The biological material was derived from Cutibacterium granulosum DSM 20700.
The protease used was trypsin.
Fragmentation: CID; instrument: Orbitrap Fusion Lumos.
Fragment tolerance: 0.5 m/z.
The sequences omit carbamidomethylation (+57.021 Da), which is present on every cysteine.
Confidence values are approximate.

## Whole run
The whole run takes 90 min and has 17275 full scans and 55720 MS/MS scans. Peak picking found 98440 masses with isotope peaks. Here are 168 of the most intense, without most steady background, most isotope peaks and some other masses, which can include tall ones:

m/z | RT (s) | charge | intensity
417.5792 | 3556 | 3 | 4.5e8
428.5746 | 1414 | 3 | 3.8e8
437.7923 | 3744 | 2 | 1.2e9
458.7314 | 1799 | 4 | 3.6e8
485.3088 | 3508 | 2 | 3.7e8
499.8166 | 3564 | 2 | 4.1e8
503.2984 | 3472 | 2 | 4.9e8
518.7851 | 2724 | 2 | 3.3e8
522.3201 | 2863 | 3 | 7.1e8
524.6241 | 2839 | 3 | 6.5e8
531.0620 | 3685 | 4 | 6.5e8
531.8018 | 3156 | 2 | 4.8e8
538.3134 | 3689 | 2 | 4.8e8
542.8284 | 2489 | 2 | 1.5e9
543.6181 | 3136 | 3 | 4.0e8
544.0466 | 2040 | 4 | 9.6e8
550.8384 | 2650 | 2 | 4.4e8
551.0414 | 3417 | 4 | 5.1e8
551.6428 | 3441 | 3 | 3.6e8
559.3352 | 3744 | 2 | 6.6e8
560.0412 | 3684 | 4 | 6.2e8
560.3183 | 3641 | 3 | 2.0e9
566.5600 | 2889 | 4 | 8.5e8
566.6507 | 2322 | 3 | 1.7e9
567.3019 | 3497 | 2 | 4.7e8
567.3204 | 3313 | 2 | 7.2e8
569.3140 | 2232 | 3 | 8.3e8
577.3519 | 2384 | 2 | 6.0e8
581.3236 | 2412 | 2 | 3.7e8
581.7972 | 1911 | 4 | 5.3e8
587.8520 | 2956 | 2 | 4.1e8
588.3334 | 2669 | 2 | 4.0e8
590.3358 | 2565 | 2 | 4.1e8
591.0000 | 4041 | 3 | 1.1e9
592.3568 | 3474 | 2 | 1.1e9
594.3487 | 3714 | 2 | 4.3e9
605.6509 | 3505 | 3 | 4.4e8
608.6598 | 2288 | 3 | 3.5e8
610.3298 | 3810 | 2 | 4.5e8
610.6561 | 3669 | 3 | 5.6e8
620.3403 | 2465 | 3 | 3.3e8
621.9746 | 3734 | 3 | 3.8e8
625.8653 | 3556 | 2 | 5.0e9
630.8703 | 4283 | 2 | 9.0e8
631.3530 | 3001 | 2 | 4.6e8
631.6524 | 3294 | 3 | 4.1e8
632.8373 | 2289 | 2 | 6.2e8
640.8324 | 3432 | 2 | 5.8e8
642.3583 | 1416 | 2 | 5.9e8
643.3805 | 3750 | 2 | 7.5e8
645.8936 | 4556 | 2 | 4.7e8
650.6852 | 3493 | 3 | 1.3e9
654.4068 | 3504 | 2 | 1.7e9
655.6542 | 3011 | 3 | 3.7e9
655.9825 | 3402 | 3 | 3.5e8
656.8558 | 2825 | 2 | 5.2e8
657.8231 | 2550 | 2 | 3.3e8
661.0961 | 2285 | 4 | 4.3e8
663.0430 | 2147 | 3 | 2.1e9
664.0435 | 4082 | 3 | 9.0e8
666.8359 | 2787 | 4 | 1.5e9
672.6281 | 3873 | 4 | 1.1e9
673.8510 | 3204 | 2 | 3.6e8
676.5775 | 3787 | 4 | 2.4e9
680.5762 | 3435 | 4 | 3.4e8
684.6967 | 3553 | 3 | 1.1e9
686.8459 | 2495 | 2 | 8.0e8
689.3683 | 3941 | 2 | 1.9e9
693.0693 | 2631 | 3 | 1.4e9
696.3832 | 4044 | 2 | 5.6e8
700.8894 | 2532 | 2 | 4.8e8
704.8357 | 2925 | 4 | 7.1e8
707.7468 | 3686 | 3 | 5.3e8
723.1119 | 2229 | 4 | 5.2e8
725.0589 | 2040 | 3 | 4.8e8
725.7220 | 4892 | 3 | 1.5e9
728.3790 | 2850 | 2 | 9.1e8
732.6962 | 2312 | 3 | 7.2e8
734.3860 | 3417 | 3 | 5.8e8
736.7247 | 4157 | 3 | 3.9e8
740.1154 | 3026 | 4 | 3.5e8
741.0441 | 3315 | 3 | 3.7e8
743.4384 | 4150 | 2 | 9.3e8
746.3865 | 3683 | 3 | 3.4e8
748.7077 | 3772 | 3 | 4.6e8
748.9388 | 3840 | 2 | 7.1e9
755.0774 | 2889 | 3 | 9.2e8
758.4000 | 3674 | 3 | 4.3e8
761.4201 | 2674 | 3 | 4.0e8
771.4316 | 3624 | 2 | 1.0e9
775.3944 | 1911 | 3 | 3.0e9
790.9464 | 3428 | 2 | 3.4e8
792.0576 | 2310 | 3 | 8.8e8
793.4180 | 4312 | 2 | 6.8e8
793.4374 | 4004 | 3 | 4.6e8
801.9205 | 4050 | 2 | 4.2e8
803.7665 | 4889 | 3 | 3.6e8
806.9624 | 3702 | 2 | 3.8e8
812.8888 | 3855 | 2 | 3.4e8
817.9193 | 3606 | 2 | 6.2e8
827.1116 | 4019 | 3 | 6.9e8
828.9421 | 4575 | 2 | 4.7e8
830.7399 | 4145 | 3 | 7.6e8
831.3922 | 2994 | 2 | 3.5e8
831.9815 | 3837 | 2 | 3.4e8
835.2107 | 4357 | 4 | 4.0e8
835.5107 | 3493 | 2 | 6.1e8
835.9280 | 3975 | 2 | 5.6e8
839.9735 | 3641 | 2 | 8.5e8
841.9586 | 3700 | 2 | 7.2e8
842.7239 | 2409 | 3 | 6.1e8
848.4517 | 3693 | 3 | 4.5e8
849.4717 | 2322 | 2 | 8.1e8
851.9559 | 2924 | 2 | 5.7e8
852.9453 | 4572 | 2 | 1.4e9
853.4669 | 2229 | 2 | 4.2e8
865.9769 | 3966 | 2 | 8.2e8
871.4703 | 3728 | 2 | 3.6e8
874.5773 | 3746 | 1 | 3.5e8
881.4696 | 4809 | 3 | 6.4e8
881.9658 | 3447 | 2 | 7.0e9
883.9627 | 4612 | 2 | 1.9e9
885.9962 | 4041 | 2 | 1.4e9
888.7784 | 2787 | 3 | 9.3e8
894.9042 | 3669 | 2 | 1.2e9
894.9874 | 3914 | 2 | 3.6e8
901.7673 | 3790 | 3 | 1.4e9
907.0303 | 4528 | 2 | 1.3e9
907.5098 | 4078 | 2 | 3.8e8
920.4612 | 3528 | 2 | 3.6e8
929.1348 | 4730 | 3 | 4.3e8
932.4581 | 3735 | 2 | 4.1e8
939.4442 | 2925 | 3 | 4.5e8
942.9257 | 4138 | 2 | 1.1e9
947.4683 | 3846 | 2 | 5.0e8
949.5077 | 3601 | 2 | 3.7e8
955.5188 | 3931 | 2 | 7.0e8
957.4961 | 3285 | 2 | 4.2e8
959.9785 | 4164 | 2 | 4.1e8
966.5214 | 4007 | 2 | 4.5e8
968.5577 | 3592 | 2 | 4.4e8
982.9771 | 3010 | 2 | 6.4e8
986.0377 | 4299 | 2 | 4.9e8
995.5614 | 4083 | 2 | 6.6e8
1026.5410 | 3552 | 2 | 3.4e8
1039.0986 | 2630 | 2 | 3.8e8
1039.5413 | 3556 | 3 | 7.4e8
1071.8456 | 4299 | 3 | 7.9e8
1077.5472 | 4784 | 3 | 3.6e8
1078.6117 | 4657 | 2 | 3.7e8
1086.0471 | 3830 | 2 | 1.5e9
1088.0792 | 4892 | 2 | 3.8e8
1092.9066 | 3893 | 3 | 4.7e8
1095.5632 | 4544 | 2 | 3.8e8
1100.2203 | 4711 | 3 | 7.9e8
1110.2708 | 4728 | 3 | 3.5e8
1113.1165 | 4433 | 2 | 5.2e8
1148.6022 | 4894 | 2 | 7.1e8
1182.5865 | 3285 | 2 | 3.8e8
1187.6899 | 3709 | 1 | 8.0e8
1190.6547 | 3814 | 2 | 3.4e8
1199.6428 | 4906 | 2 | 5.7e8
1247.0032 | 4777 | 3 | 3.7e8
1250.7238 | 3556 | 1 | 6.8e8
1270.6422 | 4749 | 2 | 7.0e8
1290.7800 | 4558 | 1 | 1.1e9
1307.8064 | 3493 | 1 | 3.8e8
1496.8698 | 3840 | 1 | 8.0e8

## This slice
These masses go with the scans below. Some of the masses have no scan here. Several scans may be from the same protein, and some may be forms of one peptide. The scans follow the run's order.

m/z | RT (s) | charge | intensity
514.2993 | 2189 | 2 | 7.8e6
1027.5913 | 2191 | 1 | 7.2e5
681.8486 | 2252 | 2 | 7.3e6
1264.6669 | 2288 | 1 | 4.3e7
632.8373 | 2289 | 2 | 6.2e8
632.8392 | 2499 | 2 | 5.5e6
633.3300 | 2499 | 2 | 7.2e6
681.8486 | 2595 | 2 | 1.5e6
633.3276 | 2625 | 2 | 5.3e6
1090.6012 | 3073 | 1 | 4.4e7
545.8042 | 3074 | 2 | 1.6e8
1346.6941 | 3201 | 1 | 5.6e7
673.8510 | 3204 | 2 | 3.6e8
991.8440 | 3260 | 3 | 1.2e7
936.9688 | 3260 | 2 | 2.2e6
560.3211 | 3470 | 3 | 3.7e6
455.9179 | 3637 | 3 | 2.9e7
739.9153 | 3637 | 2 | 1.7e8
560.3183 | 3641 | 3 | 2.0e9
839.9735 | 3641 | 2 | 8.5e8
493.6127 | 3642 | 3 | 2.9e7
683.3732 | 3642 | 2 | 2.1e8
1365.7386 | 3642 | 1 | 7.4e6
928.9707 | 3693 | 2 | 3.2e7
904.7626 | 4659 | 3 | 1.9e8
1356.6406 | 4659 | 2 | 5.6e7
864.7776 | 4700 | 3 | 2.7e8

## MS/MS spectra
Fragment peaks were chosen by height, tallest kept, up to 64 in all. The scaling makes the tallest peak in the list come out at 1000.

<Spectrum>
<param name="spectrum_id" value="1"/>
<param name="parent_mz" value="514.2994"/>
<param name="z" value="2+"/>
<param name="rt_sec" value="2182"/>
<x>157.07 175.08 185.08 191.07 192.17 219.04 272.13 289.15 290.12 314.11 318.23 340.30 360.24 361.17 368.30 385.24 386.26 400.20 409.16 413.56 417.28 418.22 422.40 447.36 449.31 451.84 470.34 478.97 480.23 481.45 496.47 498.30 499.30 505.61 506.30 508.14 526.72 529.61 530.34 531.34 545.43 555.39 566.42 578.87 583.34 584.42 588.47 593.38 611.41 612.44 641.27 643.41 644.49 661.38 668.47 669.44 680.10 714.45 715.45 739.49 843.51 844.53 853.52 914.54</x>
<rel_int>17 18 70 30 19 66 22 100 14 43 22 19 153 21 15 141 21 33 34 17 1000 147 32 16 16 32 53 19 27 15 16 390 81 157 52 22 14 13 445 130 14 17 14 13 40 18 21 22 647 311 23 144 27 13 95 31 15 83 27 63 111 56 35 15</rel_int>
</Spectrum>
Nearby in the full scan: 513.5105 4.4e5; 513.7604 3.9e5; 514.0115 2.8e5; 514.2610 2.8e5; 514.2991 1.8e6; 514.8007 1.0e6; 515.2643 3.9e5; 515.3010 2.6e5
Explained peaks:
* 185.08 = b2
* 272.13 = y2-17
* 289.15 = y2
* 314.11 = b3
* 360.24 = y3
* 361.17 = y3 13C
* 385.24 = b4
* 386.26 = b4 13C
* 400.20 = y4-17
* 417.28 = y4
* 418.22 = y4 13C
* 422.40 = y8(2+)
* 470.34 = a5
* 480.23 = b5-18
* 498.30 = b5
* 499.30 = b5 13C
* 505.61 = precursor-18(2+)
* 530.34 = y5
* 531.34 = y5 13C
* 593.38 = b6-18
* 611.41 = b6
* 612.44 = b6 13C
* 643.41 = y6
* 644.49 = y6 13C
* 668.47 = b7
* 669.44 = b7 13C
* 714.45 = y7
* 715.45 = y7 13C
* 739.49 = b8
* 843.51 = y8
* 844.53 = y8 13C
* 853.52 = b9
Best match: LAEALLGANR
How sure: almost certain, 99%
Alternative assignments: none close

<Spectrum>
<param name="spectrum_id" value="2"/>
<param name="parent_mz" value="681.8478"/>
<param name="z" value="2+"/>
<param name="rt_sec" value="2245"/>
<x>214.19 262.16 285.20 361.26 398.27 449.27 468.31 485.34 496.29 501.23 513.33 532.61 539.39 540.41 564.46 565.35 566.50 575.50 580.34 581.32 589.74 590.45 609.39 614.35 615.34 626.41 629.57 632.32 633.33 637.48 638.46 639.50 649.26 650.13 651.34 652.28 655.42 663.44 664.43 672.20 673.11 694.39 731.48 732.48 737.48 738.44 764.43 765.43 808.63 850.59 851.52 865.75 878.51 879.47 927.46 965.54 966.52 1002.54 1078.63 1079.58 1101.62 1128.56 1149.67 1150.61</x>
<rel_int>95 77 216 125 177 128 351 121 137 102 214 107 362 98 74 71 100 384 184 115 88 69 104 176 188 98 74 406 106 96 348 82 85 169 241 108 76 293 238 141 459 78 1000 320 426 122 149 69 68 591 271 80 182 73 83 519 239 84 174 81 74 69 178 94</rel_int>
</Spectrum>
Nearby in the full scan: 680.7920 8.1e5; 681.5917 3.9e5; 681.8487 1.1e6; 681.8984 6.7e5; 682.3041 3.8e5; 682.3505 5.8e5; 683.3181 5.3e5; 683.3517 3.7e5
Explained peaks:
* 214.19 = b2
* 262.16 = y2
* 285.20 = b3
* 361.26 = y3
* 398.27 = b4
* 468.31 = b5-17
* 485.34 = b5
* 575.50 = y10(2+)
* 614.35 = b6-18
* 615.34 = b6-17
* 632.32 = b6
* 633.33 = b6 13C
* 673.11 = precursor-18(2+)
* 731.48 = y6
* 732.48 = y6 13C
* 878.51 = y7
* 879.47 = y7 13C
* 965.54 = y8
* 966.52 = y8 13C
* 1002.54 = b9
* 1078.63 = y9
* 1079.58 = y9 13C
* 1101.62 = b10
* 1149.67 = y10
* 1150.61 = y10 13C
Best match: NVALSM(+15.99)PCIVSR
How sure: almost certain, 99%
Alternative assignments: none close

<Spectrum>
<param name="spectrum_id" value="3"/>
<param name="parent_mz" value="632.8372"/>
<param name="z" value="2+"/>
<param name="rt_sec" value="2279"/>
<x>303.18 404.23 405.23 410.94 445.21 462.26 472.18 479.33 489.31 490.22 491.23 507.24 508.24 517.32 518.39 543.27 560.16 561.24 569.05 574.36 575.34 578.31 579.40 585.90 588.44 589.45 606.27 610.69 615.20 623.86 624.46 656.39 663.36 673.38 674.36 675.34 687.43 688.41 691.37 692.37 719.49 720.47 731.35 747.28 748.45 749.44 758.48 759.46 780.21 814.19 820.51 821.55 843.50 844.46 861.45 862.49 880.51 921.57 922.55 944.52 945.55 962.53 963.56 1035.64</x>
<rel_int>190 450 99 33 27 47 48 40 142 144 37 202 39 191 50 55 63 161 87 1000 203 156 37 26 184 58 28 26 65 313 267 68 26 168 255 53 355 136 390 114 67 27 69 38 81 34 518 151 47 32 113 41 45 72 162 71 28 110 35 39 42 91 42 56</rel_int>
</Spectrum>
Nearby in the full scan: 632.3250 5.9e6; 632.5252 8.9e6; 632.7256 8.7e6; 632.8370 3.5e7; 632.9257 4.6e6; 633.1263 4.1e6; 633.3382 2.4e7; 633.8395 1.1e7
Explained peaks:
* 303.18 = y3
* 404.23 = y4
* 405.23 = y4 13C
* 479.33 = a5
* 489.31 = b5-18
* 490.22 = b5-17
* 491.23 = b5-17 13C
* 507.24 = b5
* 508.24 = b5 13C
* 517.32 = y5
* 561.24 = b6-17
* 569.05 = y11(2+)
* 574.36 = y6
* 575.34 = y6 13C
* 578.31 = b6
* 579.40 = b6 13C
* 623.86 = precursor-18(2+)
* 663.36 = a7
* 673.38 = b7-18
* 674.36 = b7-17
* 675.34 = b7-17 13C
* 687.43 = y7
* 688.41 = y7 13C
* 691.37 = b7
* 692.37 = b7 13C
* 731.35 = b8-17
* 748.45 = b8
* 749.44 = b8 13C
* 758.48 = y8
* 759.46 = y8 13C
* 843.50 = b9-18
* 844.46 = b9-17
* 861.45 = b9
* 862.49 = b9 13C
* 921.57 = y9
* 922.55 = y9 13C
* 944.52 = b10-18
* 945.55 = b10-17
* 962.53 = b10
* 963.56 = b10 13C
* 1035.64 = y10
Best match: GATNYAIGLTGAR
How sure: almost certain, 99%
Alternative assignments: none close

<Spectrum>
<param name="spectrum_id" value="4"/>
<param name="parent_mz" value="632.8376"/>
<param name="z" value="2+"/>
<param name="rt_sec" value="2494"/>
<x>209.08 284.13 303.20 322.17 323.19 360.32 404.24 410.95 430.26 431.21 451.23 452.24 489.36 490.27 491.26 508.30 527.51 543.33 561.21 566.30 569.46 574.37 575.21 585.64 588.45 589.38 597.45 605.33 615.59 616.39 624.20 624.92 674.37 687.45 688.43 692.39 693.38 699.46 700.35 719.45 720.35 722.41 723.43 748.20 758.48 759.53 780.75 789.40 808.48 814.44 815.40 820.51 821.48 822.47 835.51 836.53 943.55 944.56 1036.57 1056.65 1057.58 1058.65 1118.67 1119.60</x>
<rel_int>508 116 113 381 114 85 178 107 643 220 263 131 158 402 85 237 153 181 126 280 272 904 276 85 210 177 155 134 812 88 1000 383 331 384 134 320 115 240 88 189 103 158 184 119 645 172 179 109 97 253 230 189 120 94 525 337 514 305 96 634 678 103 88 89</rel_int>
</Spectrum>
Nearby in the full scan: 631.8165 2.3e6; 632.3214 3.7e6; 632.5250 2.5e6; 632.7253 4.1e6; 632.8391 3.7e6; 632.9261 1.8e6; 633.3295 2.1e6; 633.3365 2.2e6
The same precursor as scan 3, but 4 min later. Shared peaks include that scan's b8, y3, y4, y6, y7 and y8.
Explained peaks:
* 303.20 = y3
* 404.24 = y4
* 489.36 = b5-18
* 490.27 = b5-17
* 491.26 = b5-17 13C
* 561.21 = b6-17
* 574.37 = y6
* 575.21 = y6 13C
* 624.20 = precursor-18(2+)
* 687.45 = y7
* 688.43 = y7 13C
* 748.20 = b8
* 758.48 = y8
* 759.53 = y8 13C
* 1118.67 = y11-18
* 1119.60 = y11-17
Best match: GATNYAIGLTGAR
How sure: almost certain, 99%
Alternative assignments: none close

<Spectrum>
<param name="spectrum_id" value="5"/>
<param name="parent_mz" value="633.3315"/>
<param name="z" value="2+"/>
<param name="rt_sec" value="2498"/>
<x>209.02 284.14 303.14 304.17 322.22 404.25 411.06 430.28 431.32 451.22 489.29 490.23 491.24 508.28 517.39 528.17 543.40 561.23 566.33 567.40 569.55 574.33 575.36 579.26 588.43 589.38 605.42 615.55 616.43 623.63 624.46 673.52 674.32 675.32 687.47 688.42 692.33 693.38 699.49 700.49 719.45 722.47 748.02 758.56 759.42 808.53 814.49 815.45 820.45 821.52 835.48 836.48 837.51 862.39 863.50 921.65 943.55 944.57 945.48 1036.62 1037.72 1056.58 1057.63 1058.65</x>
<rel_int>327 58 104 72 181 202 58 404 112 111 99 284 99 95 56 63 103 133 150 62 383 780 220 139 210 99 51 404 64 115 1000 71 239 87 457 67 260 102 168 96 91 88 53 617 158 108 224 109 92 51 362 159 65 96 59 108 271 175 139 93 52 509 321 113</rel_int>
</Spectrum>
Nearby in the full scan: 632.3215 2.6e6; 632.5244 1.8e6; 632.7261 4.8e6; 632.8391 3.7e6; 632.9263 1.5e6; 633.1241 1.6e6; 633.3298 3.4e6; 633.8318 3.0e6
Relative to scan 4, the neutral mass is about 0.99 Da heavier. The peaks in common include that scan's y3, y4, y6, y7 and y8.
Explained peaks:
* 303.14 = y3
* 404.25 = y4
* 490.23 = b5-18
* 508.28 = b5
* 517.39 = y5
* 561.23 = b6-18
* 569.55 = y11(2+)
* 574.33 = y6
* 575.36 = y6 13C
* 579.26 = b6
* 624.46 = precursor-18(2+)
* 674.32 = b7-18
* 687.47 = y7
* 688.42 = y7 13C
* 692.33 = b7
* 693.38 = b7 13C
* 758.56 = y8
* 759.42 = y8 13C
* 862.39 = b9
* 863.50 = b9 13C
* 921.65 = y9
* 1036.62 = y10
* 1037.72 = y10 13C
Best match: GATN(+0.98)YAIGLTGAR
How sure: almost certain, 98%
Alternative assignments: none close

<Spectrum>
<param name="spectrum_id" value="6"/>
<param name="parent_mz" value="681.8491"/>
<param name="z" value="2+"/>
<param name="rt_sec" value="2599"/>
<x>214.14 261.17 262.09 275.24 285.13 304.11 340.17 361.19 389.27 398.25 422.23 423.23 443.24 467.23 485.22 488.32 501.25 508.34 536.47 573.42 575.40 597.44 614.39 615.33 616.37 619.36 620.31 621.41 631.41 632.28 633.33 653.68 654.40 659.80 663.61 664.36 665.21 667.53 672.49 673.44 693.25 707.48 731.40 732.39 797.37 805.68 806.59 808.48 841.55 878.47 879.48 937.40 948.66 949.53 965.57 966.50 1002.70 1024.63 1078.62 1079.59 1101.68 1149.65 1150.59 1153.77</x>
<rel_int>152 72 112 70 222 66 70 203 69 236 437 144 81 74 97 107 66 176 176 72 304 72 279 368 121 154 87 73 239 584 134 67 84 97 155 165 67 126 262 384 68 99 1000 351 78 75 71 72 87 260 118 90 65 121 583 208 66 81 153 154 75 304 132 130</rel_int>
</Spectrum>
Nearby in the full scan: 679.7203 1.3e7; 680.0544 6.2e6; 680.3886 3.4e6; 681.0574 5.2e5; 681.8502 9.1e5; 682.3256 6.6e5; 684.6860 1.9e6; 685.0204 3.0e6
The same precursor as scan 2, but 6 min later. The peaks in common include that scan's y2, y3, y6, y7, y8, y9, y10 and y10(2+).
Explained peaks:
* 214.14 = b2
* 262.09 = y2
* 285.13 = b3
* 361.19 = y3
* 398.25 = b4
* 467.23 = b5-18
* 485.22 = b5
* 575.40 = y10(2+)
* 614.39 = b6-18
* 615.33 = b6-17
* 632.28 = b6
* 633.33 = b6 13C
* 731.40 = y6
* 732.39 = y6 13C
* 878.47 = y7
* 879.48 = y7 13C
* 965.57 = y8
* 966.50 = y8 13C
* 1078.62 = y9
* 1101.68 = b10
* 1149.65 = y10
* 1150.59 = y10 13C
Best match: NVALSM(+15.99)PCIVSR
How sure: almost certain, 99%
Alternative assignments: none close

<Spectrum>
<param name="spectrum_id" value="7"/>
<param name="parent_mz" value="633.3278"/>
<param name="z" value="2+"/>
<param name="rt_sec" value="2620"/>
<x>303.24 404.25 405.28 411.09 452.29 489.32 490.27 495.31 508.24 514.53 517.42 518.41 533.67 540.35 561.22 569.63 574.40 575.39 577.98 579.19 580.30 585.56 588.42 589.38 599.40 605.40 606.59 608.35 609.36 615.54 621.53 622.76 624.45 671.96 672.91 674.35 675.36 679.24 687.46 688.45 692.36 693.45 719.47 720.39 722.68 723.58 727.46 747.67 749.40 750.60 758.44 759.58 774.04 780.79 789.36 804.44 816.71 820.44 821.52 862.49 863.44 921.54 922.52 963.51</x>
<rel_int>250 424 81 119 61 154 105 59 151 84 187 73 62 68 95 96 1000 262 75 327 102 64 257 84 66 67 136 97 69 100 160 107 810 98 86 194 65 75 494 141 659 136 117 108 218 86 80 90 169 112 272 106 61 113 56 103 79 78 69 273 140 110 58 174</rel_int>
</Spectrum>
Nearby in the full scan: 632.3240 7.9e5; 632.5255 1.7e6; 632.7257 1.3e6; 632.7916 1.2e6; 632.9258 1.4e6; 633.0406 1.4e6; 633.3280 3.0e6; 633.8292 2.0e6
The same precursor as scan 5, but 2 min later. The peaks in common include scan 5's b9, y3, y4, y5, y6, y7, y8 and y9.
Explained peaks:
* 303.24 = y3
* 404.25 = y4
* 405.28 = y4 13C
* 452.29 = y9-18(2+)
* 508.24 = b5
* 517.42 = y5
* 518.41 = y5 13C
* 561.22 = b6-18
* 574.40 = y6
* 575.39 = y6 13C
* 579.19 = b6
* 580.30 = b6 13C
* 624.45 = precursor-18(2+)
* 674.35 = b7-18
* 687.46 = y7
* 688.45 = y7 13C
* 692.36 = b7
* 693.45 = b7 13C
* 749.40 = b8
* 758.44 = y8
* 759.58 = y8 13C
* 862.49 = b9
* 863.44 = b9 13C
* 921.54 = y9
* 922.52 = y9 13C
* 963.51 = b10
Best match: GATN(+0.98)YAIGLTGAR
How sure: highly likely, 95%
Alternative assignments: none close

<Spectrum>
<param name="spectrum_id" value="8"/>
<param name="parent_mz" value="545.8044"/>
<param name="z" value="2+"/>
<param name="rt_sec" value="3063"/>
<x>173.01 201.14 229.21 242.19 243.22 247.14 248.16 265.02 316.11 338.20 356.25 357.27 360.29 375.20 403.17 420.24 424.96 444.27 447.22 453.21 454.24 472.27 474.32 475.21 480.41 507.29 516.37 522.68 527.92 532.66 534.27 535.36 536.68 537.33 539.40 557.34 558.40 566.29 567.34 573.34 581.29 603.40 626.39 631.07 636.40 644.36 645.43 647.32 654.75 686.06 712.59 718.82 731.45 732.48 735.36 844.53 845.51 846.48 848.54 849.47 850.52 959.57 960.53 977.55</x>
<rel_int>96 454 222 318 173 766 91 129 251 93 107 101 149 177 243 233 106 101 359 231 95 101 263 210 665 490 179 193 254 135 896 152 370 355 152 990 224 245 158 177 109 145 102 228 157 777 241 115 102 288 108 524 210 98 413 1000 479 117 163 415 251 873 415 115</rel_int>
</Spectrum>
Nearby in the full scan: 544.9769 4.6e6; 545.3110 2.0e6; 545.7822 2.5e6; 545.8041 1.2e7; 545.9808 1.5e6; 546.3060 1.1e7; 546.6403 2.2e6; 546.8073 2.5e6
Explained peaks:
* 242.19 = b2
* 247.14 = y2
* 360.29 = y3
* 444.27 = b4
* 447.22 = y4
* 480.41 = b9(2+) or y9-18(2+)
* 534.27 = y5
* 535.36 = y5 13C
* 536.68 = precursor-18(2+)
* 539.40 = b5-18
* 557.34 = b5
* 558.40 = b5 13C
* 626.39 = b6-18
* 644.36 = b6
* 645.43 = b6 13C
* 647.32 = y6
* 731.45 = b7
* 732.48 = b7 13C
* 844.53 = b8
* 845.51 = b8 13C
* 849.47 = y8
* 850.52 = y8 13C
* 959.57 = b9
* 960.53 = b9 13C
* 977.55 = y9
Best match: LKDSLSSLDI
How sure: almost certain, 99%
Alternative assignments: none close

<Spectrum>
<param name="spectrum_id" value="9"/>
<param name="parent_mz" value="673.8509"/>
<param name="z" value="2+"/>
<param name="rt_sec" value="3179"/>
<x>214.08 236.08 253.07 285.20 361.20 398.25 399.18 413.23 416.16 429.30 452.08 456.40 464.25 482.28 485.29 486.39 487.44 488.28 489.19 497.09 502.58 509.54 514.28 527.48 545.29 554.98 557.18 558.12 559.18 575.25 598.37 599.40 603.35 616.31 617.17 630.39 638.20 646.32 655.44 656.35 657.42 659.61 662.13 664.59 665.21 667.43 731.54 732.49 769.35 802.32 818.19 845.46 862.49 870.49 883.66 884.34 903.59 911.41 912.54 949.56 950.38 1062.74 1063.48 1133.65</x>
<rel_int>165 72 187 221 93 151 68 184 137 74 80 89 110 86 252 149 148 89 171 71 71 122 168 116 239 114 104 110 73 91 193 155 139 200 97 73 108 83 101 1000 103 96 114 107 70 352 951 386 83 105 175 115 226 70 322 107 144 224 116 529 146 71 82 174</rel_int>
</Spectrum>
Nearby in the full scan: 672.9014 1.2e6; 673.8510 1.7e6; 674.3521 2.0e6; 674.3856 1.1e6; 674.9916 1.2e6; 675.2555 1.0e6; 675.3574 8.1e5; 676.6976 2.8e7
Against scan 2, the neutral mass is about 15.99 Da lighter. Recurring here: that scan's b2, b3, b4, b5, y3 and y6. Moved by the same mass: that scan's b6 to 616.31, y7 to 862.49, y8 to 949.56, y9 to 1062.74, y10 to 1133.65.
Explained peaks:
* 214.08 = b2
* 285.20 = b3
* 361.20 = y3
* 398.25 = b4
* 485.29 = b5
* 598.37 = b6-18
* 616.31 = b6
* 617.17 = b6 13C
* 731.54 = y6
* 732.49 = y6 13C
* 845.46 = y7-17 or a8
* 862.49 = y7
* 949.56 = y8
* 950.38 = y8 13C
* 1062.74 = y9
* 1133.65 = y10
Best match: NVALSMPCIVSR
How sure: almost certain, 99%
Alternative assignments: none close

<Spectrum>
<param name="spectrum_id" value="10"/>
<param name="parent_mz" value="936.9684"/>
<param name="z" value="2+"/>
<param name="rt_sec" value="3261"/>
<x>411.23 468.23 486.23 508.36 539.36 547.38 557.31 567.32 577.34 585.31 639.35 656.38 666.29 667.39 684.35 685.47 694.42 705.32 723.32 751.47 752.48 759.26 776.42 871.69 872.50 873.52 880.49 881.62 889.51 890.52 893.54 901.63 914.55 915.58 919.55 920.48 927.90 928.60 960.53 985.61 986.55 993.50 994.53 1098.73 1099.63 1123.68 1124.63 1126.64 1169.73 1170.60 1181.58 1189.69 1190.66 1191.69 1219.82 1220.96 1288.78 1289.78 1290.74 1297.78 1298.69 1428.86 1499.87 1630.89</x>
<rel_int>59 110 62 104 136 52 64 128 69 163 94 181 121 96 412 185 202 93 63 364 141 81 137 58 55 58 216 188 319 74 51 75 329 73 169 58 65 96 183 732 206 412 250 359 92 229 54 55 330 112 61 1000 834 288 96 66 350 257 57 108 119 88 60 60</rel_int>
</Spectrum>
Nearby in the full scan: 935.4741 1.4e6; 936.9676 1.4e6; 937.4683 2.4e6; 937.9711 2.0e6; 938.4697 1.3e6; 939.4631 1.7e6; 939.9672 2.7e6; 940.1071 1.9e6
Explained peaks:
* 411.23 = b4-18
* 468.23 = b5-18
* 486.23 = b5
* 547.38 = y5
* 557.31 = a6
* 567.32 = b6-18
* 585.31 = b6
* 656.38 = a7
* 666.29 = b7-18
* 684.35 = b7
* 685.47 = b7 13C
* 694.42 = y13(2+)
* 880.49 = b9
* 927.90 = precursor-18(2+)
* 993.50 = y9
* 994.53 = y9 13C
* 1124.63 = b11
* 1189.69 = y11
* 1190.66 = y11 13C
* 1288.78 = y12
* 1289.78 = y12 13C
* 1298.69 = a13
Best match: EGIEGVVPVPM(+15.99)SDGEITK
How sure: highly likely, 90%
Alternative assignments: none close

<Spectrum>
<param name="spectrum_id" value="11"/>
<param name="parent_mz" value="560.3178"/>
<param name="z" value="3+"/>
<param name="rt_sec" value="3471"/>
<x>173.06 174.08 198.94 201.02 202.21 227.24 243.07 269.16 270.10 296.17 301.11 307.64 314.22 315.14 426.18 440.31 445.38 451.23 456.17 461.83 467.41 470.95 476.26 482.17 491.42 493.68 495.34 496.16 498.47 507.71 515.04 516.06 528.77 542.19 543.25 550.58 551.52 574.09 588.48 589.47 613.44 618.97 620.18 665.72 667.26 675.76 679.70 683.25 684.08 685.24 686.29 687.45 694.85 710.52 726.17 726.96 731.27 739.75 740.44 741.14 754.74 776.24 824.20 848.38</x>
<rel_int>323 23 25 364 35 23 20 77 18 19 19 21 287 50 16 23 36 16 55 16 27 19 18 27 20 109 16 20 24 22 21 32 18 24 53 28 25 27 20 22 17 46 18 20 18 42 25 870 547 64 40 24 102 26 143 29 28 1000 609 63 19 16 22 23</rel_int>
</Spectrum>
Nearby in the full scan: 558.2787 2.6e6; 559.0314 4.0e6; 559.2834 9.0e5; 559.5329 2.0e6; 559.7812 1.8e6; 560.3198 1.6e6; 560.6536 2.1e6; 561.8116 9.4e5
Explained peaks:
* 173.06 = a2
* 201.02 = b2
* 314.22 = b3
* 440.31 = y4
* 493.68 = y14(3+)
* 683.25 = y13(2+)
* 739.75 = y14(2+)
Best match: SILPLSSVIDDVHGVK
How sure: highly likely, 90%
Alternative assignments: none close

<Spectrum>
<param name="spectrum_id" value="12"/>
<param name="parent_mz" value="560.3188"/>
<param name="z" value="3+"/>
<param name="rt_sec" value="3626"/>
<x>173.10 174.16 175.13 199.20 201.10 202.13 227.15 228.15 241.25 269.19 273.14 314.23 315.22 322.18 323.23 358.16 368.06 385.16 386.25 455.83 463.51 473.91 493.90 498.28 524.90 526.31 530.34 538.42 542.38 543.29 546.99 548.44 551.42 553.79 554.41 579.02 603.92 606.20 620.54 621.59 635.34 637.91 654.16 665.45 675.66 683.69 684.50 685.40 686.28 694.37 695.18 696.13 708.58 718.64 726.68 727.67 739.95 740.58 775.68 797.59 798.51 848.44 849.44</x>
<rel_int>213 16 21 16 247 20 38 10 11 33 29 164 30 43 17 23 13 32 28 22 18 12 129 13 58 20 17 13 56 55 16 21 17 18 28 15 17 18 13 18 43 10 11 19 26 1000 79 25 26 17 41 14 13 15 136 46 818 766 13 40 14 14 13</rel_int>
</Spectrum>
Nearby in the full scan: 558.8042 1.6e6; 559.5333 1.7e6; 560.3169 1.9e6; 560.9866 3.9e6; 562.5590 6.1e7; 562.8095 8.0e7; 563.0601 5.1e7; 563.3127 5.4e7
The same precursor as scan 11, but 3 min later. The peaks in common include scan 11's b2, b3, y13(2+), y14(2+) and y14(3+).
Explained peaks:
* 173.10 = a2
* 201.10 = b2
* 314.23 = b3
* 455.83 = b9(2+)
* 493.90 = y14(3+)
* 683.69 = y13(2+)
* 739.95 = y14(2+)
* 797.59 = b8
* 798.51 = b8 13C
Best match: SILPLSSVIDDVHGVK
How sure: highly likely, 90%
Alternative assignments: none close

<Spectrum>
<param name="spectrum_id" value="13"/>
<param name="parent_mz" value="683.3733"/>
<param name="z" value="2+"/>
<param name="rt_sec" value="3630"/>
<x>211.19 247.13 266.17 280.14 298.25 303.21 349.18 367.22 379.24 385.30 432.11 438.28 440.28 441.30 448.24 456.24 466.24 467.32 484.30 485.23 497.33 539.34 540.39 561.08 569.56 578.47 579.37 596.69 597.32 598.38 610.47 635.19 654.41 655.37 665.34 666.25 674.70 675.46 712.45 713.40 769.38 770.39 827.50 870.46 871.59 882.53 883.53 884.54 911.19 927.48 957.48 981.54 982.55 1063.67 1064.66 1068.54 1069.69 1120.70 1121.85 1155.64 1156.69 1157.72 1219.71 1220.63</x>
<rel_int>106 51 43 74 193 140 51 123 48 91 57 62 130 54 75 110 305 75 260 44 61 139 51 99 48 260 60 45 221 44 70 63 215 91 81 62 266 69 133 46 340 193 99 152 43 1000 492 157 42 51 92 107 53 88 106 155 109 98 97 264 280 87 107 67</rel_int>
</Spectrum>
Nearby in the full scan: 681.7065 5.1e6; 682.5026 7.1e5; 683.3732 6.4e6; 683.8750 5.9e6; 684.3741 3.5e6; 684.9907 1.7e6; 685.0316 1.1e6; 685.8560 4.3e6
Explained peaks:
* 211.19 = b2
* 280.14 = b3-18
* 298.25 = b3
* 303.21 = y3
* 367.22 = b4-18
* 385.30 = b4 or y7(2+)
* 440.28 = y4
* 456.24 = a5
* 466.24 = b5-18
* 484.30 = b5
* 485.23 = b5 13C
* 539.34 = y5
* 540.39 = y5 13C
* 578.47 = y11(2+)
* 597.32 = b6
* 598.38 = b6 13C
* 654.41 = y6
* 655.37 = y6 13C
* 674.70 = precursor-18(2+)
* 712.45 = b7
* 713.40 = b7 13C
* 769.38 = y7
* 770.39 = y7 13C
* 827.50 = b8
* 882.53 = y8
* 883.53 = y8 13C
* 981.54 = y9
* 982.55 = y9 13C
* 1063.67 = b10
* 1068.54 = y10
* 1069.69 = y10 13C
* 1120.70 = b11
* 1155.64 = y11
* 1219.71 = b12
* 1220.63 = b12 13C
Best match: PLSSVIDDVHGVK
How sure: almost certain, 99%
Alternative assignments: none close

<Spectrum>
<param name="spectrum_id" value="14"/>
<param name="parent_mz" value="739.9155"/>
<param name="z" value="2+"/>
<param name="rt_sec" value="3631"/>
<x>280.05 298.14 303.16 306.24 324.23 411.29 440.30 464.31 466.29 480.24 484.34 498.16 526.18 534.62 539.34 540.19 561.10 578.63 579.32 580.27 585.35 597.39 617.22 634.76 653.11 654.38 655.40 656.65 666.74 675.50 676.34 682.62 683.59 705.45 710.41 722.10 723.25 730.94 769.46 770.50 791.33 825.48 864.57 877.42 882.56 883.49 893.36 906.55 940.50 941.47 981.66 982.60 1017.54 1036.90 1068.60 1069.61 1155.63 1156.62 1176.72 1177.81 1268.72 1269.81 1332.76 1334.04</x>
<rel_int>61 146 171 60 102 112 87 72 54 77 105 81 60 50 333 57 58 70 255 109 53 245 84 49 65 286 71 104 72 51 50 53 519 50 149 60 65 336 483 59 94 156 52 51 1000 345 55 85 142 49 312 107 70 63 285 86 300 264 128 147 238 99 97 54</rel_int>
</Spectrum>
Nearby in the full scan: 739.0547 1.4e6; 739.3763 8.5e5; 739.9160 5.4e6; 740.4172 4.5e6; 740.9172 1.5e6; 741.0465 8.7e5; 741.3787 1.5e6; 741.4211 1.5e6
Against scan 13, this peptide measures about 113.08 Da heavier. Recurring here: scan 13's y4, y5, y6, y7, y8, y9, y10 and y11. Shifted by that mass: scan 13's b2 to 324.23 (b3 here), b3 to 411.29 (b4 here), b5 to 597.39 (b6 here), b6 to 710.41 (b7 here), b7 to 825.48 (b8 here).
Explained peaks:
* 303.16 = y3
* 306.24 = b3-18
* 324.23 = b3
* 411.29 = b4
* 440.30 = y4
* 480.24 = b5-18
* 539.34 = y5
* 540.19 = y5 13C
* 579.32 = b6-18
* 580.27 = b6-18 13C
* 597.39 = b6
* 654.38 = y6
* 655.40 = y6 13C
* 683.59 = y13(2+)
* 710.41 = b7
* 730.94 = precursor-18(2+)
* 769.46 = y7
* 770.50 = y7 13C
* 825.48 = b8
* 864.57 = y8-18
* 882.56 = y8
* 883.49 = y8 13C
* 940.50 = b9
* 941.47 = b9 13C
* 981.66 = y9
* 982.60 = y9 13C
* 1068.60 = y10
* 1069.61 = y10 13C
* 1155.63 = y11
* 1156.62 = y11 13C
* 1176.72 = b11
* 1268.72 = y12
* 1269.81 = y12 13C
* 1332.76 = b13
Best match: LPLSSVIDDVHGVK
How sure: almost certain, 99%
Alternative assignments: none close

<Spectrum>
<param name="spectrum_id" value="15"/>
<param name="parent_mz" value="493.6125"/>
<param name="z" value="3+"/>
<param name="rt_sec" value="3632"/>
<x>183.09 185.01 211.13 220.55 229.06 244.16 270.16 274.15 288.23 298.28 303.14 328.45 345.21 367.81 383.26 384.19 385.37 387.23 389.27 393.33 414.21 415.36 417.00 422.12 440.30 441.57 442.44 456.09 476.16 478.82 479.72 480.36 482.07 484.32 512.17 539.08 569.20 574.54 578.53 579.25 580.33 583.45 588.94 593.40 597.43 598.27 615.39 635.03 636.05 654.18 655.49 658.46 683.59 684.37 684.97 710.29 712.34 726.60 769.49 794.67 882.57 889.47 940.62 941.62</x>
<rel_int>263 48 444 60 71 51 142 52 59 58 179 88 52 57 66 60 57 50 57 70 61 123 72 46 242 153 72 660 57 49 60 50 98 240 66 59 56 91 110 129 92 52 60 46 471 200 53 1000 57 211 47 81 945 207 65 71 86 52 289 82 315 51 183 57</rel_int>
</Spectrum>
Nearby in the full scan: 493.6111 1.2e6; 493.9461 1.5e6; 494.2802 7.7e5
Same neutral mass as scan 14, at another charge and at about the same time. Recurring here: that scan's b6, b9, y3, y4, y6, y7, y8 and y13(2+).
Explained peaks:
* 183.09 = a2
* 211.13 = b2
* 270.16 = y5(2+)
* 303.14 = y3
* 393.33 = b4-18
* 440.30 = y4
* 456.09 = y13(3+)
* 480.36 = b5-18
* 578.53 = y11(2+)
* 579.25 = b6-18
* 588.94 = b11(2+)
* 597.43 = b6
* 598.27 = b6 13C
* 635.03 = y12(2+)
* 654.18 = y6
* 683.59 = y13(2+)
* 769.49 = y7
* 882.57 = y8
* 940.62 = b9
* 941.62 = b9 13C
Best match: LPLSSVIDDVHGVK
How sure: almost certain, 99%
Alternative assignments: none close

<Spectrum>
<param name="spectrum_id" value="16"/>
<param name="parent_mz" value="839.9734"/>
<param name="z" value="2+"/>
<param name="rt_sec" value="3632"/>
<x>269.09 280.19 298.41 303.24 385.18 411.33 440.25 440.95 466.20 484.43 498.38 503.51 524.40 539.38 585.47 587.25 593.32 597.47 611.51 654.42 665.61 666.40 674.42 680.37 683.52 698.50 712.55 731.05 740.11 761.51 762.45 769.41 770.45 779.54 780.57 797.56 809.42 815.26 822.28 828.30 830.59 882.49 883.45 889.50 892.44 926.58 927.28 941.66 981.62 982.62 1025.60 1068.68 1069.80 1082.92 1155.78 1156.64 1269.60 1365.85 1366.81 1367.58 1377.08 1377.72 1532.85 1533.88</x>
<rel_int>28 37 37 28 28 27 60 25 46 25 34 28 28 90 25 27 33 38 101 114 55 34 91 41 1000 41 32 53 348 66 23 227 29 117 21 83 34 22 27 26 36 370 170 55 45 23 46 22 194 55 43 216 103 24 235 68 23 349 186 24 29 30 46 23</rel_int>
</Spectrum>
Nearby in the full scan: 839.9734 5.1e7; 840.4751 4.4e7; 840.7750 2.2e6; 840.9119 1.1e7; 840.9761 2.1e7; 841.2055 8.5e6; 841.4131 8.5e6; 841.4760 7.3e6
The same neutral mass as scan 11, at another charge, but 3 min later. Shared peaks include that scan's y4, y13(2+) and y14(2+).
Explained peaks:
* 303.24 = y3
* 411.33 = b4
* 440.25 = y4
* 524.40 = b5
* 539.38 = y5
* 611.51 = b6
* 654.42 = y6
* 674.42 = y13-18(2+)
* 683.52 = y13(2+)
* 698.50 = b7
* 740.11 = y14(2+)
* 769.41 = y7
* 770.45 = y7 13C
* 779.54 = b8-18
* 780.57 = b8-18 13C
* 797.56 = b8
* 882.49 = y8
* 883.45 = y8 13C
* 981.62 = y9
* 982.62 = y9 13C
* 1025.60 = b10
* 1068.68 = y10
* 1069.80 = y10 13C
* 1155.78 = y11
* 1156.64 = y11 13C
* 1365.85 = y13
* 1366.81 = y13 13C
* 1532.85 = b15
* 1533.88 = b15 13C
Best match: SILPLSSVIDDVHGVK
How sure: almost certain, 99%
Alternative assignments: none close

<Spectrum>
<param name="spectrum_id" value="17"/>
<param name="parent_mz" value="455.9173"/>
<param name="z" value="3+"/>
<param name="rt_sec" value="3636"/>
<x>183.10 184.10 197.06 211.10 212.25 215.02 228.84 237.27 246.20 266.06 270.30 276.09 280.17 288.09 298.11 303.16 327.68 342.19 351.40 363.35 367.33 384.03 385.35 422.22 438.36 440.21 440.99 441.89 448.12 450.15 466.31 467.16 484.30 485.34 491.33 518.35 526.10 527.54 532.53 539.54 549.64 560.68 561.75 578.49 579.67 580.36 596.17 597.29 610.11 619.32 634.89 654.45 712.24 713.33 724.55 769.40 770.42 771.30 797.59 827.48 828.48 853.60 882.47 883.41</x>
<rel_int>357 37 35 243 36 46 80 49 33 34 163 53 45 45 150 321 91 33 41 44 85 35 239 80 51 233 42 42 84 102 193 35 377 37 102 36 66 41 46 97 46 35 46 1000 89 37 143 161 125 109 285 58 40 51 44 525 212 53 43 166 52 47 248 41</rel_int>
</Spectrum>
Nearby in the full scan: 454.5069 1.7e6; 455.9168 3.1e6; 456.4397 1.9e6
Same neutral mass as scan 13, at another charge and at about the same time. Recurring here: that scan's b8, y3, y4, y5, y6, y7, y8 and y11(2+).
Explained peaks:
* 183.10 = a2
* 211.10 = b2
* 246.20 = y2
* 270.30 = y5(2+) or a3
* 280.17 = b3-18
* 298.11 = b3
* 303.16 = y3
* 327.68 = y6(2+)
* 367.33 = b4-18
* 385.35 = y7(2+) or b4
* 422.22 = y4-18
* 440.21 = y4
* 450.15 = precursor-18(3+)
* 466.31 = b5-18
* 467.16 = b5-18 13C
* 484.30 = b5
* 485.34 = b5 13C
* 491.33 = y9(2+)
* 539.54 = y5
* 578.49 = y11(2+)
* 597.29 = b6
* 634.89 = y12(2+)
* 654.45 = y6
* 712.24 = b7
* 769.40 = y7
* 770.42 = y7 13C
* 827.48 = b8
* 828.48 = b8 13C
* 882.47 = y8
* 883.41 = y8 13C
Best match: PLSSVIDDVHGVK
How sure: almost certain, 99%
Alternative assignments: none close

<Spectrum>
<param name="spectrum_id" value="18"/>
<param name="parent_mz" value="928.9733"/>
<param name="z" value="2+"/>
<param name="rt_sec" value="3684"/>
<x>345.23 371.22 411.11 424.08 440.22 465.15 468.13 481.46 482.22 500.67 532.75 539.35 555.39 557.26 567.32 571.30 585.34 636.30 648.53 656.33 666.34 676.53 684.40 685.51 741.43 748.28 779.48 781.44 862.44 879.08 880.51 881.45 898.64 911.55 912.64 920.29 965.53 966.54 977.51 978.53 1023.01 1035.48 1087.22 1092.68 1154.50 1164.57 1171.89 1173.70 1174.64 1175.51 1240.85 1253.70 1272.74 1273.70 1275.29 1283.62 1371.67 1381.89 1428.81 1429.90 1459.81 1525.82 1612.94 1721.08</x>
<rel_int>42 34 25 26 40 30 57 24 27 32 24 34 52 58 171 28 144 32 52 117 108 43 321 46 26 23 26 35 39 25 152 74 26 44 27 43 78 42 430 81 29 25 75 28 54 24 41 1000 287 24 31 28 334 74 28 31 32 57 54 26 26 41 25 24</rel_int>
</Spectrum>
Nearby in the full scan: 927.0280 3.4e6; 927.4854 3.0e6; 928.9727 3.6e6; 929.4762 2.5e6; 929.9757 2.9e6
Relative to scan 10, this peptide measures about 15.99 Da lighter. Shared peaks include scan 10's b6 and b7. Moved by the same mass: scan 10's y9 to 977.51, y11 to 1173.70, y12 to 1272.74.
Explained peaks:
* 557.26 = a6
* 567.32 = b6-18
* 585.34 = b6
* 656.33 = a7
* 666.34 = b7-18
* 684.40 = b7
* 685.51 = b7 13C
* 779.48 = y15(2+)
* 781.44 = b8
* 880.51 = b9 or y8
* 977.51 = y9
* 978.53 = y9 13C
* 1173.70 = y11
* 1174.64 = y11 13C
* 1272.74 = y12
* 1273.70 = y12 13C
* 1371.67 = y13
* 1428.81 = y14
* 1429.90 = y14 13C
Best match: EGIEGVVPVPMSDGEITK
How sure: highly likely, 90%
Alternative assignments: none close

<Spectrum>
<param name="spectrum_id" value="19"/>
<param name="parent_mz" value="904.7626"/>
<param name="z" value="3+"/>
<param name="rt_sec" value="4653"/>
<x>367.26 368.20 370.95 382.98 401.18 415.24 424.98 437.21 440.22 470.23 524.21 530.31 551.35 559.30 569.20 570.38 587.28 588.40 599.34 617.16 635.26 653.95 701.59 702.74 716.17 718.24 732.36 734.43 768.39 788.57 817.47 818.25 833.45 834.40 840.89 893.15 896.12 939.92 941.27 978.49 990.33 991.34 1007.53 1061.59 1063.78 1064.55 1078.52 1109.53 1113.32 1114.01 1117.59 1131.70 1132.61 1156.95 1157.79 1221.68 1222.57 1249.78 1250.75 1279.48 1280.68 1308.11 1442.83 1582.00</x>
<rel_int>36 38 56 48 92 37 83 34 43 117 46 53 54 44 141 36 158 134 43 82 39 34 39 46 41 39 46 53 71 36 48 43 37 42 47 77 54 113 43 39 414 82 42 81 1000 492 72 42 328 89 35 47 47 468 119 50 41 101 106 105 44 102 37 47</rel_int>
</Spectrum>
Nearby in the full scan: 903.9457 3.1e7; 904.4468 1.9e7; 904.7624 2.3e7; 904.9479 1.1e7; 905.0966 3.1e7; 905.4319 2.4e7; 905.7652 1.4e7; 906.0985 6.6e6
Explained peaks:
* 401.18 = b4
* 470.23 = b5-18
* 559.30 = a6
* 569.20 = b6-18
* 570.38 = b6-18 13C
* 587.28 = b6
* 599.34 = y5
* 653.95 = y12(2+)
* 734.43 = b7
* 939.92 = y17(2+)
* 990.33 = y18(2+)
* 1007.53 = y9
* 1061.59 = y10-17 or b10-18
* 1063.78 = y19(2+)
* 1078.52 = y10
* 1113.32 = y20(2+)
* 1156.95 = y21(2+)
* 1249.78 = y23(2+)
Best match: VDGESVFTDEVLDDLAHEAAFAAYK
How sure: almost certain, 99%
Alternative assignments: none close

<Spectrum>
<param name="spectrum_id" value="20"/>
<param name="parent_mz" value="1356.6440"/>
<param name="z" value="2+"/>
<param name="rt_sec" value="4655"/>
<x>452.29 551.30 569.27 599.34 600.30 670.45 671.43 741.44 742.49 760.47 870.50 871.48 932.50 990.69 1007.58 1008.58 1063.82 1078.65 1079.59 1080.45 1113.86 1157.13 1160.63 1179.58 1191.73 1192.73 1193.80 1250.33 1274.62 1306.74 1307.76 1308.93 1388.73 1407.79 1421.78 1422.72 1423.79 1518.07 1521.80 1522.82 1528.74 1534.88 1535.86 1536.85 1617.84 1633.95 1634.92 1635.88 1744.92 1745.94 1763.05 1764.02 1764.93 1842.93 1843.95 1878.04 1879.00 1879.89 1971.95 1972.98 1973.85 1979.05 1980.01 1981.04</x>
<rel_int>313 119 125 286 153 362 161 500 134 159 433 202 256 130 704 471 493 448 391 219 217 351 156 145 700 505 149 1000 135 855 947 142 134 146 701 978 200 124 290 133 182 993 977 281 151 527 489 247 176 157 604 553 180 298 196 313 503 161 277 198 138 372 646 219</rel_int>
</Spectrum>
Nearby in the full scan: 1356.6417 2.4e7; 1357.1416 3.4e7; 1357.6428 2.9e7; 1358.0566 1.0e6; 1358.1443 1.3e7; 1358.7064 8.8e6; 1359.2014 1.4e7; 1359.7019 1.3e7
Same neutral mass as scan 19, in a different charge state and at about the same time. The peaks in common include that scan's y5, y9, y10 and y19(2+).
Explained peaks:
* 452.29 = y4
* 569.27 = b6-18
* 599.34 = y5
* 670.45 = y6
* 671.43 = y6 13C
* 741.44 = y7
* 742.49 = y7 13C
* 870.50 = y8
* 871.48 = y8 13C
* 932.50 = b9-18
* 1007.58 = y9
* 1008.58 = y9 13C
* 1063.82 = y19(2+)
* 1078.65 = y10
* 1160.63 = b11-18
* 1191.73 = y11
* 1192.73 = y11 13C
* 1306.74 = y12
* 1388.73 = b13-18
* 1421.78 = y13
* 1521.80 = b14
* 1522.82 = b14 13C
* 1534.88 = y14
* 1535.86 = y14 13C
* 1633.95 = y15
* 1744.92 = y16-18
* 1763.05 = y16
* 1764.02 = y16 13C
* 1842.93 = b17
* 1843.95 = b17 13C
* 1878.04 = y17
* 1971.95 = b18
* 1972.98 = b18 13C
* 1979.05 = y18
Best match: VDGESVFTDEVLDDLAHEAAFAAYK
How sure: almost certain, 99%
Alternative assignments: none close

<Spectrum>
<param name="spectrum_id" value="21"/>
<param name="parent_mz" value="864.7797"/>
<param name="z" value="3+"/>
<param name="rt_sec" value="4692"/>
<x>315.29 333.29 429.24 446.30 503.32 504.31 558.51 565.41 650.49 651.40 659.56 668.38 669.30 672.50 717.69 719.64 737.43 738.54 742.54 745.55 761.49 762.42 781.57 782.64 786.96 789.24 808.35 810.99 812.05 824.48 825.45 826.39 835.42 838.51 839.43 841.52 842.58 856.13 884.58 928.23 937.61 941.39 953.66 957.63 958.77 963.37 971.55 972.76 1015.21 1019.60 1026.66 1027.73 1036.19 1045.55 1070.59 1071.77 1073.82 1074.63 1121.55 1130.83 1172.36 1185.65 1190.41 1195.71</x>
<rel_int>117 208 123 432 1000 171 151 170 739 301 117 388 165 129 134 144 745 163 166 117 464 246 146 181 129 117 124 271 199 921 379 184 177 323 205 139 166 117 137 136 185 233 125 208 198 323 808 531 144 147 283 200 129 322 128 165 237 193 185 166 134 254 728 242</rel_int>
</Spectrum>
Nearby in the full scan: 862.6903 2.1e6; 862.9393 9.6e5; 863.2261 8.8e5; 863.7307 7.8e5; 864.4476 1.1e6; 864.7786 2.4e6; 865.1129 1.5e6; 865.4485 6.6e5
Explained peaks: no ion series assigned
Best match: unknown

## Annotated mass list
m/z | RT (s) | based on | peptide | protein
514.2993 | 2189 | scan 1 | LAEALLGANR | ldh
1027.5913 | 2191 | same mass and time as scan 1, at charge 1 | LAEALLGANR | ldh
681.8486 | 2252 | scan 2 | NVALSM(+15.99)PCIVSR | ldh
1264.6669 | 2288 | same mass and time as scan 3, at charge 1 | GATNYAIGLTGAR | ldh
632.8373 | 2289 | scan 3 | GATNYAIGLTGAR | ldh
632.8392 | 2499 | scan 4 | GATNYAIGLTGAR | ldh
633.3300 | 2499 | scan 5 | GATN(+0.98)YAIGLTGAR | ldh
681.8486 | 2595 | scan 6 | NVALSM(+15.99)PCIVSR | ldh
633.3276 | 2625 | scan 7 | GATN(+0.98)YAIGLTGAR | ldh
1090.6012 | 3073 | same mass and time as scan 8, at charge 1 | LKDSLSSLDI | ldh
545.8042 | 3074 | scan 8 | LKDSLSSLDI | ldh
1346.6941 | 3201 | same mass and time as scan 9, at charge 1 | NVALSMPCIVSR | ldh
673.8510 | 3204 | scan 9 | NVALSMPCIVSR | ldh
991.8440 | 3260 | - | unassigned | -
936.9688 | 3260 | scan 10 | EGIEGVVPVPM(+15.99)SDGEITK | ldh
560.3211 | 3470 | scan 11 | SILPLSSVIDDVHGVK | ldh
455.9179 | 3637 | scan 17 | PLSSVIDDVHGVK | ldh
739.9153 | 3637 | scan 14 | LPLSSVIDDVHGVK | ldh
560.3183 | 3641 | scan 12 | SILPLSSVIDDVHGVK | ldh
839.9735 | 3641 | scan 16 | SILPLSSVIDDVHGVK | ldh
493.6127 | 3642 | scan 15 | LPLSSVIDDVHGVK | ldh
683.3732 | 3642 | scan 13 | PLSSVIDDVHGVK | ldh
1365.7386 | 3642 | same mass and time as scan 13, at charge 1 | PLSSVIDDVHGVK | ldh
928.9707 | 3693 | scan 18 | EGIEGVVPVPMSDGEITK | ldh
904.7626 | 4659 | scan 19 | VDGESVFTDEVLDDLAHEAAFAAYK | ldh
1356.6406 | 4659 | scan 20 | VDGESVFTDEVLDDLAHEAAFAAYK | ldh
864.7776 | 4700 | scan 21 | unassigned | -

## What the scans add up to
- Scans 1, 2, 3, 4, 5, 6, 7, 8, 9, 10, 11, 12, 13, 14, 15, 16, 17, 18, 19 and 20: 9 peptides of L-lactate dehydrogenase (ldh, U1FA75). These scans cover residues 203-227, 233-301 and 309-318 of its 318 residues.